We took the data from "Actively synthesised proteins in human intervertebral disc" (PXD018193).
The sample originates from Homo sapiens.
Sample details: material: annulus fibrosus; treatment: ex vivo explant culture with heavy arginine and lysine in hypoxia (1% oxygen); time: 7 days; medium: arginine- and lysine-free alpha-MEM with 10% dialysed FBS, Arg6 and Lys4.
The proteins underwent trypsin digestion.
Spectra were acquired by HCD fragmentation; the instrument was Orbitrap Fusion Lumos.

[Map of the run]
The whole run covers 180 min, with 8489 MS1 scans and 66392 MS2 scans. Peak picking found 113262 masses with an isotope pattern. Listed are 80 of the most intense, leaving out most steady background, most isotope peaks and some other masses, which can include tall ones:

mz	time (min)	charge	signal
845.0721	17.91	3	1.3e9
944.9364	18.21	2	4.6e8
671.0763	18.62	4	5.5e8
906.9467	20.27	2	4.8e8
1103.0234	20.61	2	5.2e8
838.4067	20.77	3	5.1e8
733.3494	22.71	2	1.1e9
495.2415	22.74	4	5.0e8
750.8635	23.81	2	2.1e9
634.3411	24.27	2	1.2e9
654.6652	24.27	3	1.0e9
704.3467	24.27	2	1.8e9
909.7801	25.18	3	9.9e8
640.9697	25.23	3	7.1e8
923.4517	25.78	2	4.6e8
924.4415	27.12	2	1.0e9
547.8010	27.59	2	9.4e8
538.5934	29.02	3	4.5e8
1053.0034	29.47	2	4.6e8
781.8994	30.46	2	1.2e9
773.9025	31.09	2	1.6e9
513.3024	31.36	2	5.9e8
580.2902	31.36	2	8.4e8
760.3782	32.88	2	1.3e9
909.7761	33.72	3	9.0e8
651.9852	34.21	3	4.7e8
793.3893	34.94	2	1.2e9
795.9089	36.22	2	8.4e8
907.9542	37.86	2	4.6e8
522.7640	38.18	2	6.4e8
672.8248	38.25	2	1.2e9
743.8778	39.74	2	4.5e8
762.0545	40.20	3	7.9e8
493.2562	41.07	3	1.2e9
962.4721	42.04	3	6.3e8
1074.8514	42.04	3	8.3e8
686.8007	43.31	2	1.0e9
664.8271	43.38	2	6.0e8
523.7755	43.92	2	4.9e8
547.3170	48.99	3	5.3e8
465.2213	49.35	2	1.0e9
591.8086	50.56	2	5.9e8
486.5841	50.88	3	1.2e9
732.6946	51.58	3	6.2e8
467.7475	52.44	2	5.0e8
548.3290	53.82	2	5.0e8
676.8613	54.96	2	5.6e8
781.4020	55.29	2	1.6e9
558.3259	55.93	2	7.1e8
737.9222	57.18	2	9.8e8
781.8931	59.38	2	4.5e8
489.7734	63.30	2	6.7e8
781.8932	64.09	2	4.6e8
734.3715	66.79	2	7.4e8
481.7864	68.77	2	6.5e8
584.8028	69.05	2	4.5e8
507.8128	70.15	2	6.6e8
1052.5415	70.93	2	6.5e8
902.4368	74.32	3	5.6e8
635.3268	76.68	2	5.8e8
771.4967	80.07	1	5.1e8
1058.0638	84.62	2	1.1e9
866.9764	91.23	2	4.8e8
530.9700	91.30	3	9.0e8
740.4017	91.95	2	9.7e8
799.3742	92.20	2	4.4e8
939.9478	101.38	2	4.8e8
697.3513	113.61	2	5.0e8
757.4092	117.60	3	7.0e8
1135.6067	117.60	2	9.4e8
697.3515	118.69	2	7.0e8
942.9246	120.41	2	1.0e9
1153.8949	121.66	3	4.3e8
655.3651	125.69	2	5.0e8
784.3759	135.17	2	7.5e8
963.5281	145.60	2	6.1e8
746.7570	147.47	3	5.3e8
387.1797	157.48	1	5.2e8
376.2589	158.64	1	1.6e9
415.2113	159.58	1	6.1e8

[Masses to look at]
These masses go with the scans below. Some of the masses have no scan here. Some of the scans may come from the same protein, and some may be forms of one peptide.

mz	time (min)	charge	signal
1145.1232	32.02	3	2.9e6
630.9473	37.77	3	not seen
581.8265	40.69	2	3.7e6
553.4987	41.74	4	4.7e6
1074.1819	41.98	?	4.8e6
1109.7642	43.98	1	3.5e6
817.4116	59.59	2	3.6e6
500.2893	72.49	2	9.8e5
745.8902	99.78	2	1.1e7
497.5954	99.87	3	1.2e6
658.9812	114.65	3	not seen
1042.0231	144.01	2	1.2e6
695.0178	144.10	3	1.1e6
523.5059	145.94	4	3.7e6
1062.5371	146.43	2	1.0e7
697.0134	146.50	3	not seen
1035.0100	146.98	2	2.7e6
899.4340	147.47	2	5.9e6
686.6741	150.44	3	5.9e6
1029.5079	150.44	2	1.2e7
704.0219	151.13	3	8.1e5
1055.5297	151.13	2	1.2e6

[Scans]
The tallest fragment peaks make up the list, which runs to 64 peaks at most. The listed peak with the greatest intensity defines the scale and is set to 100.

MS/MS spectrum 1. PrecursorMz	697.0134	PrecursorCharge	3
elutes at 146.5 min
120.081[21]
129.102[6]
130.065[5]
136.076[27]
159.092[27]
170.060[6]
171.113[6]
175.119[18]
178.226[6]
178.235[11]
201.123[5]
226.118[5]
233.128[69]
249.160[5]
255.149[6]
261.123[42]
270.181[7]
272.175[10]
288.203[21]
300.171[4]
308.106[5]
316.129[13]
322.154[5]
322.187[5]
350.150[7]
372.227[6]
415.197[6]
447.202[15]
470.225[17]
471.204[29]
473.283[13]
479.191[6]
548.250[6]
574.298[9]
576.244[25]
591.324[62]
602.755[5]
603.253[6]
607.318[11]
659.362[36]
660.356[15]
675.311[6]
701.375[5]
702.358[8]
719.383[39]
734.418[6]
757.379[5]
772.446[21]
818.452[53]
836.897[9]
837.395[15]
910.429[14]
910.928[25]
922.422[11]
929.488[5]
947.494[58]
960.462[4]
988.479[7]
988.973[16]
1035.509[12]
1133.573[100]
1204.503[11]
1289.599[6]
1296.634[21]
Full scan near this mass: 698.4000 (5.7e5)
Peak labels:
175.119  y1
288.203  y2
473.283  y4
659.362  y5
772.446  y6
836.897  y13 2+
910.429  y14 2+
988.479  y16 2+
171.113  b2
270.181  b3
1204.503  b10
1133.573  y9-NH3
120.081  immonium F
159.092  immonium W
837.395  y13 2+ iso1
910.928  y14 2+ iso1
988.973  y16 2+ iso1
Candidates:
  LGVFC[+57.0215]FSQENIIWANLR with a sodium ion in place of a proton (+21.982 Da); the site is not settled (very likely, 90%)

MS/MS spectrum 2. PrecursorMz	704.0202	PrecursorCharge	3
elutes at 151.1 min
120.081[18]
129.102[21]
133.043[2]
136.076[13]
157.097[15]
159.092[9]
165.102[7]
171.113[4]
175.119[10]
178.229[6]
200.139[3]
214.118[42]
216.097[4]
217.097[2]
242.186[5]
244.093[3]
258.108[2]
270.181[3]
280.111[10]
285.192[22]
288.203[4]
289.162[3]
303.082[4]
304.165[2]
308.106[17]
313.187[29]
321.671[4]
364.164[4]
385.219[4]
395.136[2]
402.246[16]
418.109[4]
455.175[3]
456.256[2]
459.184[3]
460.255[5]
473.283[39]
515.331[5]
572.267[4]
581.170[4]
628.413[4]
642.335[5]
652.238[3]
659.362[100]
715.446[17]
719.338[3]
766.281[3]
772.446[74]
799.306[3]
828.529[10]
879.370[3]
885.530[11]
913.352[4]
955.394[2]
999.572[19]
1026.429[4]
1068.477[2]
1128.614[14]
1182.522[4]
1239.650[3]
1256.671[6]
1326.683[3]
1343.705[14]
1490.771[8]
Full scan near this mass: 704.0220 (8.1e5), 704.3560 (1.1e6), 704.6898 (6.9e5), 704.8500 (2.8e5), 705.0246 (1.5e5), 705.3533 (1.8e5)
Compared with scan 1, this peptide measures about 21.02 Da heavier. Recurring here: that scan's y1, y2, y4, y5 and y6.
Peak labels:
175.119  y1
288.203  y2
402.246  y3
473.283  y4
659.362  y5
772.446  y6
885.530  y7
999.572  y8
1128.614  y9
1256.671  y10
1343.705  y11
1490.771  y12
157.097  b1
214.118  b2
313.187  b3
460.255  b4
385.219  y3-NH3
456.256  y4-NH3
642.335  y5-NH3
321.671  y5-NH3 2+
1239.650  y10-NH3
1326.683  y11-NH3
129.102  a1
285.192  a3
216.097  internal-SQ
244.093  internal-EN
258.108  internal-QE
280.111  internal-FC[+57.0215]-CO
304.165  internal-GVF
308.106  internal-FC[+57.0215]
395.136  internal-C[+57.0215]FS
455.175  internal-FC[+57.0215]F
459.184  internal-SQEN
120.081  immonium F
133.043  immonium C(cam)
159.092  immonium W
Candidates:
  [+43.0058]-LGVFC[+57.0215]FSQENIIWANLR (very likely, 85%)

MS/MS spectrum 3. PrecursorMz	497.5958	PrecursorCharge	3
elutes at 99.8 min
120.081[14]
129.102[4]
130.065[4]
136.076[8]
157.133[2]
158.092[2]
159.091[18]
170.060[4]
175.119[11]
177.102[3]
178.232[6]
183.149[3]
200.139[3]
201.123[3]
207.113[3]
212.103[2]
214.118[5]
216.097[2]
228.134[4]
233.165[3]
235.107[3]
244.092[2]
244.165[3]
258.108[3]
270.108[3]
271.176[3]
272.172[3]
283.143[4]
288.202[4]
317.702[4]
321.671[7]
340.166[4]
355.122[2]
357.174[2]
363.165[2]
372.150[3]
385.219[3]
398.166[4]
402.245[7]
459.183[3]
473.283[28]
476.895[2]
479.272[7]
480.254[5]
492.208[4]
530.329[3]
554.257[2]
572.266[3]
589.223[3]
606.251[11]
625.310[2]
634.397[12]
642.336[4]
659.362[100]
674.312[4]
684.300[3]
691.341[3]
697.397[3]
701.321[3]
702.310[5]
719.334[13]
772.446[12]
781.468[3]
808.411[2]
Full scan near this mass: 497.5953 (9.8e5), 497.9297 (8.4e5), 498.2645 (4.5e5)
Against scan 1, this peptide measures about 598.25 Da lighter. Shared peaks include that scan's y1, y2, y4, y5 and y6. Moved by the same mass: that scan's b10 to 606.251 (b5 here).
Peak labels:
175.119  y1
288.202  y2
402.245  y3
473.283  y4
659.362  y5
772.446  y6
235.107  b2
363.165  b3
492.208  b4
606.251  b5
719.334  b6
158.092  y1-NH3
271.176  y2-NH3
385.219  y3-NH3
642.336  y5-NH3
321.671  y5-NH3 2+
589.223  b5-NH3
701.321  b6-H2O
702.310  b6-NH3
207.113  a2
691.341  a6
200.139  internal-NI-CO
216.097  internal-SQ
228.134  internal-NI
244.092  internal-EN
258.108  internal-QE
357.174  internal-ENI
372.150  internal-QEN
459.183  internal-SQEN
120.081  immonium F
159.091  immonium W
Candidates:
  FSQENIIWANLR (near certain, 99%)

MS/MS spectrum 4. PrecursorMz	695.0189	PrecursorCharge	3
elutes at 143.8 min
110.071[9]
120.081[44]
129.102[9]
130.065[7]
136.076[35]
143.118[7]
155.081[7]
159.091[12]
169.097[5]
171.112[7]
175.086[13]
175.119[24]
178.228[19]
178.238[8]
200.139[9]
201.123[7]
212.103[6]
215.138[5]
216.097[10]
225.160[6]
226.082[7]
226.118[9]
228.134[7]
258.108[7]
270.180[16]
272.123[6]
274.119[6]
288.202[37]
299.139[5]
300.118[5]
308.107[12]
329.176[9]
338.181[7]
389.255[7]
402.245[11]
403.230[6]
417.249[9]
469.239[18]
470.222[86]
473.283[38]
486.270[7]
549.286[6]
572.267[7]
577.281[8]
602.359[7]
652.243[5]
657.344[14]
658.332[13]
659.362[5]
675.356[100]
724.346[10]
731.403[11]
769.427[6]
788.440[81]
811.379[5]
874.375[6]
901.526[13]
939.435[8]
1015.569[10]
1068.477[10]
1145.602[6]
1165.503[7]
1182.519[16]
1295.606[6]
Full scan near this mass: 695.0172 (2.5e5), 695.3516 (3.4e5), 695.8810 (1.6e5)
Relative to scan 1, this peptide measures about 5.98 Da lighter. Shared peaks include that scan's b2, b3, y1, y2 and y4.
Peak labels:
175.119  y1
288.202  y2
402.245  y3
473.283  y4
675.356  y5
338.181  y5 2+
788.440  y6
901.526  y7
1015.569  y8
171.112  b2
270.180  b3
417.249  b4
577.281  b5
724.346  b6
811.379  b7
939.435  b8
1068.477  b9
1182.519  b10
1295.606  b11
658.332  y5-NH3
1165.503  b10-NH3
143.118  a2
389.255  a4
549.286  a5
200.139  internal-NI-CO
216.097  internal-SQ
228.134  internal-NI
258.108  internal-QE
274.119  internal-W[+15.9949]A
308.107  internal-FC[+57.0215]
120.081  immonium F
159.091  immonium W
Candidates:
  LGVFC[+57.0215]FSQENIIW[+15.9949]ANLR (very likely, 90%)

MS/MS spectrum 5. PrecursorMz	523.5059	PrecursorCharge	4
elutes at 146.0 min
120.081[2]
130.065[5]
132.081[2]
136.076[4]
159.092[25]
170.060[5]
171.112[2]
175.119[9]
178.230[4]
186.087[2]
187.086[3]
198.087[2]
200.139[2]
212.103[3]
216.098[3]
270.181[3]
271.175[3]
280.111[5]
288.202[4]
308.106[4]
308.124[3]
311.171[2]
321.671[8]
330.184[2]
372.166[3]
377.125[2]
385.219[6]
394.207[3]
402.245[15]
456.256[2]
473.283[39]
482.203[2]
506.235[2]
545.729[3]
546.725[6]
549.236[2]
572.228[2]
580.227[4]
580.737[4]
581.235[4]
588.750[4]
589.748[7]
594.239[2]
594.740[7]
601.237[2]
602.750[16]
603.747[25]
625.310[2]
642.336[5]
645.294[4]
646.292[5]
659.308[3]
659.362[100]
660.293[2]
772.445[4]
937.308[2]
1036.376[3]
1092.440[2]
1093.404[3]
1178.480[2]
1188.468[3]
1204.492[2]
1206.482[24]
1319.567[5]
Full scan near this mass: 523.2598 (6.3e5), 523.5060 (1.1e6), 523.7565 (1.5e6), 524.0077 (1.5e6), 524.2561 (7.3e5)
Compared with scan 1, the neutral mass is about 1.98 Da heavier. Recurring here: scan 1's b2, b3, y1, y2, y4, y5 and y6. Moved by the same mass: that scan's b10 to 1206.482.
Peak labels:
175.119  y1
288.202  y2
402.245  y3
473.283  y4
659.362  y5
330.184  y5 2+
772.445  y6
171.112  b2
270.181  b3
1092.440  b9
1206.482  b10
1319.567  b11
271.175  y2-NH3
385.219  y3-NH3
456.256  y4-NH3
642.336  y5-NH3
321.671  y5-NH3 2+
1188.468  b10-H2O
1178.480  a10
186.087  internal-AN
198.087  internal-SQ-H2O
216.098  internal-SQ
280.111  internal-FC[+57.0215]-CO
308.106  internal-FC[+57.0215]
372.166  internal-WAN
120.081  immonium F
159.092  immonium W
Candidates:
  LGVFC[+57.0215]FSQENIIWANLR and an aluminium ion in place of three protons (+23.958 Da), position not fixed by the fragments (very likely, 90%)

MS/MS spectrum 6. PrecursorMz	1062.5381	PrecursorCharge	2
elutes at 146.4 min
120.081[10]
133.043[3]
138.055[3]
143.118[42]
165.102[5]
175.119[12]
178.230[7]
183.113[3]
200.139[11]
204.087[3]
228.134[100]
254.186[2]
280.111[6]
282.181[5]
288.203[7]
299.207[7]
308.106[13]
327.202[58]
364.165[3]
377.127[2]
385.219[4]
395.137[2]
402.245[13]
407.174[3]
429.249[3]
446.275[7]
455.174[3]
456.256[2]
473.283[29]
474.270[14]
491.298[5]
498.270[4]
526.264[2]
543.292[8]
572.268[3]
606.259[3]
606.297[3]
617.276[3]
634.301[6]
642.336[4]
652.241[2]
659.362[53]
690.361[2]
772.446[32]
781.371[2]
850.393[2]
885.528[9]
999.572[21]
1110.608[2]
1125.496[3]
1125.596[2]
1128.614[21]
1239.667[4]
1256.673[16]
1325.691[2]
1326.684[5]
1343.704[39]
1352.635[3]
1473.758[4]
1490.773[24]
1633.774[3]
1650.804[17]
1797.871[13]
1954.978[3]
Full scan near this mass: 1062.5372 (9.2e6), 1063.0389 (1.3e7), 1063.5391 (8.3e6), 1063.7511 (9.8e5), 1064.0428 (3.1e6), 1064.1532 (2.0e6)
Against scan 2, the neutral mass is about 14.02 Da heavier. The peaks in common include that scan's y5, y6, y7, y8, y9, y10, y11 and y12. Moved by the same mass: that scan's b2 to 228.134, b3 to 327.202, b4 to 474.270.
Peak labels:
175.119  y1
288.203  y2
402.245  y3
473.283  y4
659.362  y5
772.446  y6
885.528  y7
999.572  y8
1128.614  y9
1256.673  y10
1343.704  y11
1490.773  y12
1650.804  y13
1797.871  y14
228.134  b2
327.202  b3
474.270  b4
634.301  b5
781.371  b6
1125.496  b9
1352.635  b11
385.219  y3-NH3
642.336  y5-NH3
1110.608  y9-H2O
1325.691  y11-H2O
1326.684  y11-NH3
1473.758  y12-NH3
456.256  b4-H2O
850.393  b7-H2O
1633.774  b13-H2O
143.118  a1
200.139  a2
299.207  a3
446.275  a4
280.111  internal-FC[+57.0215]-CO
308.106  internal-FC[+57.0215]
377.127  internal-C[+57.0215]FS-H2O
395.137  internal-C[+57.0215]FS
407.174  internal-VFC[+57.0215]
455.174  internal-FC[+57.0215]F
120.081  immonium F
133.043  immonium C(cam)
Candidates:
  [+57.0215]-LGVFC[+57.0215]FSQENIIWANLR (likely, 65%)

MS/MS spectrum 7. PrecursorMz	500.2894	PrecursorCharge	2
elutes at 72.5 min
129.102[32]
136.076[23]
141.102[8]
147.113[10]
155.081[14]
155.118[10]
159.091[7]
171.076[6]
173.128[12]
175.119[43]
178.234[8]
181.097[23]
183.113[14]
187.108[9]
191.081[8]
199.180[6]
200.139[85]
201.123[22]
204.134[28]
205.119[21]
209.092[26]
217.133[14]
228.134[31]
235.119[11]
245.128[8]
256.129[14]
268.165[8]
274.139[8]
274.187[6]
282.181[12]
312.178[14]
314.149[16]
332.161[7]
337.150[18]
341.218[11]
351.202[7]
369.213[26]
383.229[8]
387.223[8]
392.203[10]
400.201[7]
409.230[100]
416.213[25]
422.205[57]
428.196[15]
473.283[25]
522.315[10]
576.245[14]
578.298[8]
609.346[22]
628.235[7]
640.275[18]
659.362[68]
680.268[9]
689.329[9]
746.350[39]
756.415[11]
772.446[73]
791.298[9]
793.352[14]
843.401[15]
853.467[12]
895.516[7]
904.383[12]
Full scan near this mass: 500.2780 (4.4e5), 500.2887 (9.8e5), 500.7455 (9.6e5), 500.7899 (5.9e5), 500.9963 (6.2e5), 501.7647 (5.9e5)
Compared with scan 3, this peptide measures about 491.20 Da lighter. Recurring here: that scan's y1, y4, y5 and y6. Shifted by that mass: scan 3's b6 to 228.134 (b2 here).
Peak labels:
175.119  y1
473.283  y4
659.362  y5
772.446  y6
228.134  b2
341.218  b3
200.139  a2
159.091  immonium W
Candidates:
  NIIWANLR (very likely, 95%)

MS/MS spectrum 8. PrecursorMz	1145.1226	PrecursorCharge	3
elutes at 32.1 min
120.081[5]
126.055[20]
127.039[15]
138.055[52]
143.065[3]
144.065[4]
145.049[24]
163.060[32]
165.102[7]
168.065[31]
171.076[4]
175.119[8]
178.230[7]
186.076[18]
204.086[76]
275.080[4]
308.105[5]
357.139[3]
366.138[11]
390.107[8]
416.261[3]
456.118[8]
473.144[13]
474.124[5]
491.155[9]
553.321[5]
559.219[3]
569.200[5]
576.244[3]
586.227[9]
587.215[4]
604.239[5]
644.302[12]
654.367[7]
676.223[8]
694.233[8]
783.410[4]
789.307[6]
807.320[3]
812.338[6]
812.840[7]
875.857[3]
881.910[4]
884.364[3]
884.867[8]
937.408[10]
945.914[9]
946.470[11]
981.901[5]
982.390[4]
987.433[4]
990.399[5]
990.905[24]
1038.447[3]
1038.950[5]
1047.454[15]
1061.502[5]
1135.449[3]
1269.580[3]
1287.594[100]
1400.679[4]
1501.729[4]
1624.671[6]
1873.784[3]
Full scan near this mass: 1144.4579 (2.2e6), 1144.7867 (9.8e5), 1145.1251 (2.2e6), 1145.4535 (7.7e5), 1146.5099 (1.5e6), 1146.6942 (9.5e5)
Peak labels:
175.119  y1
416.261  y3
553.321  y4
654.367  y5
783.410  y6
946.470  y7
1061.502  y8
1287.594  y10
644.302  y10 2+
1400.679  y11
1501.729  y12
275.080  b2
390.107  b3
491.155  b4
604.239  b5
1269.580  y10-H2O
473.144  b4-H2O
474.124  b4-NH3
586.227  b5-H2O
587.215  b5-NH3
576.244  a5
138.055  HexNAc fragment oxonium
144.065  HexNAc fragment oxonium
168.065  HexNAc-2H2O oxonium
186.076  HexNAc-H2O oxonium
204.086  HexNAc oxonium
366.138  HexHexNAc oxonium
945.914  Y0 2+
1047.454  Y1 2+
Candidates:
  C[+57.0215]N[+1540.5285]DTIPEDYETHQLR isolated at M+2 (very likely, 90%)

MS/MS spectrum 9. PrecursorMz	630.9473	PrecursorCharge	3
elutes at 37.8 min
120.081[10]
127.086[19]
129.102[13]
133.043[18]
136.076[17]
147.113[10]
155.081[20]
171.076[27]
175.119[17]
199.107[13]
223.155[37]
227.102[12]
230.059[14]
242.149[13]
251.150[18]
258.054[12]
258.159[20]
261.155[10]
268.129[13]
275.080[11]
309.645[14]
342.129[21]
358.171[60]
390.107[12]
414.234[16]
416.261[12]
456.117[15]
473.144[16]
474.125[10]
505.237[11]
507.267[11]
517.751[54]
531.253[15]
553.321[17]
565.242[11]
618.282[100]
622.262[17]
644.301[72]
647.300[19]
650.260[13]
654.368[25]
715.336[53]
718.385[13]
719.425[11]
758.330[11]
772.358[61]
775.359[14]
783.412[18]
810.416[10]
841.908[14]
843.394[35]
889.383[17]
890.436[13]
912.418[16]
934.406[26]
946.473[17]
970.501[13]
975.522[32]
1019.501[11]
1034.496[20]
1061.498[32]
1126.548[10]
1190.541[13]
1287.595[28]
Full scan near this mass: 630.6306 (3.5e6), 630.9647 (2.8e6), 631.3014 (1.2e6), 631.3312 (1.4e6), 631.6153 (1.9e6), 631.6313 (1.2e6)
Peak labels:
175.119  y1
416.261  y3
553.321  y4
654.368  y5
783.412  y6
946.473  y7
1061.498  y8
531.253  y8 2+
1190.541  y9
1287.595  y10
644.301  y10 2+
275.080  b2
390.107  b3
258.054  b2-NH3
473.144  b4-H2O
474.125  b4-NH3
133.043  a1
342.129  internal-PED
136.076  immonium Y
Candidates:
  C[+57.0215]NDTIPEDYETHQLR (near certain, 99%)

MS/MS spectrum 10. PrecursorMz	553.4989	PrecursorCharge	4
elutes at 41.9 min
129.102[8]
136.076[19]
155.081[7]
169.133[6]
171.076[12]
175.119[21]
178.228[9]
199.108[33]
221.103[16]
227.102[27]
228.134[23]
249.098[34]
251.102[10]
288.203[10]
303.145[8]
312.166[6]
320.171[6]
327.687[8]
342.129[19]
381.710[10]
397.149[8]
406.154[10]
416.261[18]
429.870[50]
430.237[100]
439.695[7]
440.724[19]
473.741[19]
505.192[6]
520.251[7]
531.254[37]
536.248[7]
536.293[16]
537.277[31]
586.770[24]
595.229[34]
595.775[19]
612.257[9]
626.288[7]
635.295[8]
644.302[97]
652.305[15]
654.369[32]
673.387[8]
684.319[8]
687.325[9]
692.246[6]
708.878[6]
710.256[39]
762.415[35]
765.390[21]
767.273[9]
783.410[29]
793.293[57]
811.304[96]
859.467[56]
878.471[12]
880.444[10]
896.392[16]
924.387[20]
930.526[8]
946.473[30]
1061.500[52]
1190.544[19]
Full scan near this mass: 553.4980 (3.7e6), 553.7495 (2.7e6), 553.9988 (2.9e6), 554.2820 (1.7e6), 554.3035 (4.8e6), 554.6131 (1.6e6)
Against scan 9, this peptide measures about 320.15 Da heavier. Recurring here: scan 9's y3, y5, y6, y7, y8, y8 2+, y9 and y10 2+. Shifted by that mass: that scan's b2 to 595.229 (b4 here), b3 to 710.256 (b5 here).
Peak labels:
175.119  y1
288.203  y2
416.261  y3
654.369  y5
327.687  y5 2+
783.410  y6
946.473  y7
473.741  y7 2+
1061.500  y8
531.254  y8 2+
1190.544  y9
595.775  y9 2+
644.302  y10 2+
429.870  y10 3+
320.171  b2
595.229  b4
710.256  b5
811.304  b6
406.154  b6 2+
924.387  b7
536.293  y4-NH3
586.770  y9-H2O 2+
635.295  y10-H2O 2+
303.145  b2-NH3
692.246  b5-H2O
793.293  b6-H2O
397.149  b6-H2O 2+
896.392  a7
199.108  internal-PE-CO
227.102  internal-PE
342.129  internal-PED
505.192  internal-PEDY
136.076  immonium Y
Candidates:
  YRC[+57.0215]N[+0.9840]DTIPEDYETHQLR (near certain, 99%)

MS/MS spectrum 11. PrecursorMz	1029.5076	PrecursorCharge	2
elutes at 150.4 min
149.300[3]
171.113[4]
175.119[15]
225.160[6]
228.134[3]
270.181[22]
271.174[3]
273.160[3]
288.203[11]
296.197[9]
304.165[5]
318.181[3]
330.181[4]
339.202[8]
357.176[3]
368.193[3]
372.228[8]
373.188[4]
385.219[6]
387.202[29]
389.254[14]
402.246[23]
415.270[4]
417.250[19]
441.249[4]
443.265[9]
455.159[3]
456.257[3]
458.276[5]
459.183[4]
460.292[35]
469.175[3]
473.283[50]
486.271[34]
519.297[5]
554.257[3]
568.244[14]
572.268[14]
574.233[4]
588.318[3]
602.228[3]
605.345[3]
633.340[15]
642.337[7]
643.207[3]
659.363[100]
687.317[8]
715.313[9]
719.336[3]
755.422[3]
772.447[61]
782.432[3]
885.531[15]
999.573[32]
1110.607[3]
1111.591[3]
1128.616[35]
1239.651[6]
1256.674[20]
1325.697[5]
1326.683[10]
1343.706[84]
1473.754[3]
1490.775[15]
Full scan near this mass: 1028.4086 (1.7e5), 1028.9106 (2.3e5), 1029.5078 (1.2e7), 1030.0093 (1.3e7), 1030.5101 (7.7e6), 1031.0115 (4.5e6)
Compared with scan 4, this peptide measures about 25.03 Da lighter. The peaks in common include that scan's b2, b3, b4, y1, y2, y3 and y4.
Peak labels:
175.119  y1
288.203  y2
402.246  y3
473.283  y4
659.363  y5
772.447  y6
885.531  y7
999.573  y8
1128.616  y9
1256.674  y10
1343.706  y11
1490.775  y12
171.113  b2
270.181  b3
417.250  b4
568.244  b5
715.313  b6
271.174  y2-NH3
385.219  y3-NH3
456.257  y4-NH3
642.337  y5-NH3
755.422  y6-NH3
1110.607  y9-H2O
1111.591  y9-NH3
1239.651  y10-NH3
1325.697  y11-H2O
1326.683  y11-NH3
1473.754  y12-NH3
389.254  a4
687.317  a6
228.134  internal-NI
304.165  internal-GVF
357.176  internal-ENI
455.159  internal-GVFC[+47.9847]
459.183  internal-SQEN
Candidates:
  LGVFC[+47.9847]FSQENIIWANLR (very likely, 90%)

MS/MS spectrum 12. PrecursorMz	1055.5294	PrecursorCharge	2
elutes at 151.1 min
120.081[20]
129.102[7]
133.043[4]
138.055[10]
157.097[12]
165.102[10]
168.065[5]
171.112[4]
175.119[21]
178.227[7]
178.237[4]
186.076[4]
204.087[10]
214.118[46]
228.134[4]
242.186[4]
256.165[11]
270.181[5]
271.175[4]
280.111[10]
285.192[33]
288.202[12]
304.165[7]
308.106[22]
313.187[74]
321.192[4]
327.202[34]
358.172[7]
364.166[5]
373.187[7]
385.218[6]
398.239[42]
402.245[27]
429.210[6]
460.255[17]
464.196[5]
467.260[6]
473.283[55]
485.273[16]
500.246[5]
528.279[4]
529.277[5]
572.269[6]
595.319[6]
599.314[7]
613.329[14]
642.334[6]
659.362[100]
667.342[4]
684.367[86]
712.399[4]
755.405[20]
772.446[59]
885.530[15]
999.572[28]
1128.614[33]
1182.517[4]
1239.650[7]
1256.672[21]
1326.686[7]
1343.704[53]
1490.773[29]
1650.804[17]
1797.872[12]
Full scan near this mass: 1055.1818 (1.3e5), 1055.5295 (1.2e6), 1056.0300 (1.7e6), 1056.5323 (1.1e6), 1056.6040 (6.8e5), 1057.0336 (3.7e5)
Same neutral mass as scan 2, at another charge and at about the same time. Recurring here: that scan's y5, y6, y7, y8, y9, y10, y11 and y12.
Peak labels:
175.119  y1
288.202  y2
402.245  y3
473.283  y4
659.362  y5
772.446  y6
885.530  y7
999.572  y8
1128.614  y9
1256.672  y10
1343.704  y11
1490.773  y12
1650.804  y13
1797.872  y14
157.097  b1
214.118  b2
313.187  b3
460.255  b4
271.175  y2-NH3
385.218  y3-NH3
642.334  y5-NH3
1239.650  y10-NH3
1326.686  y11-NH3
129.102  a1
285.192  a3
228.134  internal-NI
280.111  internal-FC[+57.0215]-CO
304.165  internal-GVF
308.106  internal-FC[+57.0215]
464.196  internal-GVFC[+57.0215]
120.081  immonium F
133.043  immonium C(cam)
Candidates:
  [+43.0058]-LGVFC[+57.0215]FSQENIIWANLR (very likely, 90%)

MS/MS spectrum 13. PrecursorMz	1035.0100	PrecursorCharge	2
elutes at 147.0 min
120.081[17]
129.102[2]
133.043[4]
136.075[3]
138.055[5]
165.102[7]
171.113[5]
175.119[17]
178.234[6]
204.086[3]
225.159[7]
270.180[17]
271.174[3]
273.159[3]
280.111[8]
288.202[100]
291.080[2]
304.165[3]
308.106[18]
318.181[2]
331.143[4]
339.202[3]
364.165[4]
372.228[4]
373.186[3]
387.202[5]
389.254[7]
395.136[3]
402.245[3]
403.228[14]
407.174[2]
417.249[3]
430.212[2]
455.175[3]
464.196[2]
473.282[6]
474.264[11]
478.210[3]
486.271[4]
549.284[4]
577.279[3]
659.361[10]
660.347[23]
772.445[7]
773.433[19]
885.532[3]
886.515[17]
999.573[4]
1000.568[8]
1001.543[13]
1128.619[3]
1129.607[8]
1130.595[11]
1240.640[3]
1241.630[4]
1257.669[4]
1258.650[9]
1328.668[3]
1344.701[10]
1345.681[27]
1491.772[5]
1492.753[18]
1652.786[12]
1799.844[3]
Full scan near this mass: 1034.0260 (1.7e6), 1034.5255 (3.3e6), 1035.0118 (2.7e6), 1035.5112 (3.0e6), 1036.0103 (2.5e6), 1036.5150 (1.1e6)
Compared with scan 11, the neutral mass is about 11.00 Da heavier. Shared peaks include that scan's b2, b3, b4, y1 and y2.
Peak labels:
175.119  y1
288.202  y2
403.228  y3
474.264  y4
660.347  y5
773.433  y6
886.515  y7
1001.543  y8
1130.595  y9
1258.650  y10
1345.681  y11
1492.753  y12
1652.786  y13
1799.844  y14
171.113  b2
270.180  b3
417.249  b4
577.279  b5
271.174  y2-NH3
1240.640  y10-H2O
1241.630  y10-NH3
1328.668  y11-NH3
389.254  a4
549.284  a5
280.111  internal-FC[+57.0215]-CO
304.165  internal-GVF
308.106  internal-FC[+57.0215]
395.136  internal-C[+57.0215]FS
407.174  internal-VFC[+57.0215]
455.175  internal-FC[+57.0215]F
464.196  internal-GVFC[+57.0215]
120.081  immonium F
133.043  immonium C(cam)
Candidates:
  LGVFC[+57.0215]FSQEN[+0.9840]IIWAN[+0.9840]LR (very likely, 95%)

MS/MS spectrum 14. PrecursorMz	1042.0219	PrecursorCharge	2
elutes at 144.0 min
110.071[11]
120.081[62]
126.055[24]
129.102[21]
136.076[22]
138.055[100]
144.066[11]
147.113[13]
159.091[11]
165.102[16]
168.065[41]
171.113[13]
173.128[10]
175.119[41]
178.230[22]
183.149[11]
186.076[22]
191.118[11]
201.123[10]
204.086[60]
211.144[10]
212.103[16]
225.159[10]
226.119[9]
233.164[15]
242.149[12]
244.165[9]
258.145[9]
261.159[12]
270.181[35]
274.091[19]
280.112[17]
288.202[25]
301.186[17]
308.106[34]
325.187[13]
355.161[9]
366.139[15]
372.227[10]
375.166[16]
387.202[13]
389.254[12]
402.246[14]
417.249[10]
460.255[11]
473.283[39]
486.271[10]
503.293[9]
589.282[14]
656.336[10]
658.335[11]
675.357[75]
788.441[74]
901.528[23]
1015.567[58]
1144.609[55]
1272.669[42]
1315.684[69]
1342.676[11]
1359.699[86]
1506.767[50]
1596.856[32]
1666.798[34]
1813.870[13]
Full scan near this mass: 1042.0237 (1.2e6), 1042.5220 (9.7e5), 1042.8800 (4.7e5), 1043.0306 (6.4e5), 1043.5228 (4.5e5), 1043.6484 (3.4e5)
Same neutral mass as scan 4, in a different charge state and at about the same time. The peaks in common include scan 4's y1, y2, y3, y4, y5, y6, y7 and y8.
Peak labels:
175.119  y1
288.202  y2
402.246  y3
473.283  y4
675.357  y5
788.441  y6
901.528  y7
1015.567  y8
1144.609  y9
1272.669  y10
1359.699  y11
1506.767  y12
1666.798  y13
1813.870  y14
171.113  b2
270.181  b3
417.249  b4
658.335  y5-NH3
1342.676  y11-NH3
389.254  a4
280.112  internal-FC[+57.0215]-CO
308.106  internal-FC[+57.0215]
387.202  internal-IW[+15.9949]A
120.081  immonium F
159.091  immonium W
Candidates:
  LGVFC[+57.0215]FSQENIIW[+15.9949]ANLR (very likely, 90%)

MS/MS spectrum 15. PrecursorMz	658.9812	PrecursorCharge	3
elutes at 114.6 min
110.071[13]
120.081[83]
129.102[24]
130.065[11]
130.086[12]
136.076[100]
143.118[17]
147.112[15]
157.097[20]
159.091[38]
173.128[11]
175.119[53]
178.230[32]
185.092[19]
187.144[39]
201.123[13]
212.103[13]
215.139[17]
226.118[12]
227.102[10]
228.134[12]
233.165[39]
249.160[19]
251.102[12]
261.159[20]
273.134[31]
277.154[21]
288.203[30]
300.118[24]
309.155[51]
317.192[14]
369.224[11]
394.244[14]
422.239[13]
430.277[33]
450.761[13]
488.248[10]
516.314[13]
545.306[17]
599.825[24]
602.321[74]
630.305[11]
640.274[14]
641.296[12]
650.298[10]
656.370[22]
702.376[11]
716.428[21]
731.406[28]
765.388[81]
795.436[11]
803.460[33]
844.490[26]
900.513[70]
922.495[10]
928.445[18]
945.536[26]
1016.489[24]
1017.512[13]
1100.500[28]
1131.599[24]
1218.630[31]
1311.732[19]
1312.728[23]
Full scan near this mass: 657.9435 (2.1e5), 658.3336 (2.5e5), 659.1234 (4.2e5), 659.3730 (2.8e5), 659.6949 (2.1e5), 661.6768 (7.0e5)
Peak labels:
175.119  y1
317.192  y3
430.277  y4
545.306  y5
602.321  y6
765.388  y7
928.445  y8
1100.500  y10
261.159  b2
630.305  b6-H2O
233.165  a2
120.081  immonium F
136.076  immonium Y
159.091  immonium W
Candidates:
  LFWGGSVQGDYYGDLAAR (near certain, 99%)

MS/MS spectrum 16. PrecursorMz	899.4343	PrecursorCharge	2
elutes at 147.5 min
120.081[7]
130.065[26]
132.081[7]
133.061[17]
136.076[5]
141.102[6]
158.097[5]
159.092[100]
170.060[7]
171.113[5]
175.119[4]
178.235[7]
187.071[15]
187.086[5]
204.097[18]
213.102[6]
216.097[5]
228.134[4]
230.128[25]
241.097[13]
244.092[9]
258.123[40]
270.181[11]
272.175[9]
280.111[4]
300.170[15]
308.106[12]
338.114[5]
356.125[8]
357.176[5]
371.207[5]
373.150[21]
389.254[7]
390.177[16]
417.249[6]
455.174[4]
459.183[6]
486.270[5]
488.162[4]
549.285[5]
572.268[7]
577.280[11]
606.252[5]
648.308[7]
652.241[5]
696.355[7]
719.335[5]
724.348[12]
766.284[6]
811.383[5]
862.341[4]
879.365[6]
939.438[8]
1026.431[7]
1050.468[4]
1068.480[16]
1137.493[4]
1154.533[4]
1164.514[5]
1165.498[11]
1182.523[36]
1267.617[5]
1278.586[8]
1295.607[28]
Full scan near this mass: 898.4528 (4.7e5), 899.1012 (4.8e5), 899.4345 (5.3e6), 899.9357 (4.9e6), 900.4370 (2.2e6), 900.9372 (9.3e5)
Against scan 11, this peptide measures about 260.15 Da lighter. Recurring here: scan 11's b2, b3 and b4.
Peak labels:
133.061  y1
204.097  y2
390.177  y3
171.113  b2
270.181  b3
417.249  b4
577.280  b5
724.348  b6
811.383  b7
939.438  b8
1068.480  b9
1182.523  b10
1295.607  b11
187.071  y2-NH3
373.150  y3-NH3
1050.468  b9-H2O
1164.514  b10-H2O
1165.498  b10-NH3
1278.586  b11-NH3
389.254  a4
549.285  a5
696.355  a6
1154.533  a10
1267.617  a11
216.097  internal-SQ
228.134  internal-NI
230.128  internal-WA-CO
244.092  internal-EN
258.123  internal-WA
272.175  internal-IW-CO
280.111  internal-FC[+57.0215]-CO
300.170  internal-IW
308.106  internal-FC[+57.0215]
357.176  internal-ENI
371.207  internal-IWA
455.174  internal-FC[+57.0215]F
459.183  internal-SQEN
120.081  immonium F
159.092  immonium W
Candidates:
  LGVFC[+57.0215]FSQENIIWAN (near certain, 99%)

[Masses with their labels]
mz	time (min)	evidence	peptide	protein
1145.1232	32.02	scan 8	C[+57.0215]N[+1540.5285]DTIPEDYETHQLR isolated at M+2	COMP
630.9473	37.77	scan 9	C[+57.0215]NDTIPEDYETHQLR	COMP
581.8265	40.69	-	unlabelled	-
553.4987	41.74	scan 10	YRC[+57.0215]N[+0.9840]DTIPEDYETHQLR	COMP
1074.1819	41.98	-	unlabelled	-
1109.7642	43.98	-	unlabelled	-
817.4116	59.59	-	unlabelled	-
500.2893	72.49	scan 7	NIIWANLR	COMP
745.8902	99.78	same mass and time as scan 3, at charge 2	FSQENIIWANLR	COMP
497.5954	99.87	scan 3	FSQENIIWANLR	COMP
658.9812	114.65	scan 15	LFWGGSVQGDYYGDLAAR	MIA
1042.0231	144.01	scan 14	LGVFC[+57.0215]FSQENIIW[+15.9949]ANLR	COMP
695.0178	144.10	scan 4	LGVFC[+57.0215]FSQENIIW[+15.9949]ANLR	COMP
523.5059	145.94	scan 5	LGVFC[+57.0215]FSQENIIWANLR plus an aluminium ion in place of three protons (+23.958 Da), site not determined	COMP
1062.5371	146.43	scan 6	[+57.0215]-LGVFC[+57.0215]FSQENIIWANLR (uncertain)	COMP, if the peptide is right
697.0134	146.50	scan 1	LGVFC[+57.0215]FSQENIIWANLR and a sodium ion in place of a proton (+21.982 Da), position not fixed by the fragments	COMP
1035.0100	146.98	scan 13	LGVFC[+57.0215]FSQEN[+0.9840]IIWAN[+0.9840]LR	COMP
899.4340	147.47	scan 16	LGVFC[+57.0215]FSQENIIWAN	COMP
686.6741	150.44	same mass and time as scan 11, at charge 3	LGVFC[+47.9847]FSQENIIWANLR	COMP
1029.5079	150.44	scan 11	LGVFC[+47.9847]FSQENIIWANLR	COMP
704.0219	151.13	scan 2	[+43.0058]-LGVFC[+57.0215]FSQENIIWANLR	COMP
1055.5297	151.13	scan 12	[+43.0058]-LGVFC[+57.0215]FSQENIIWANLR	COMP

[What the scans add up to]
- Scans 1, 2, 3, 4, 5, 7, 8, 9, 10, 11, 12, 13, 14 and 16: 6 peptides of Cartilage oligomeric matrix protein (COMP, P49747). These scans cover residues 722-755 of its 757 residues. Scan 6 may belong here too.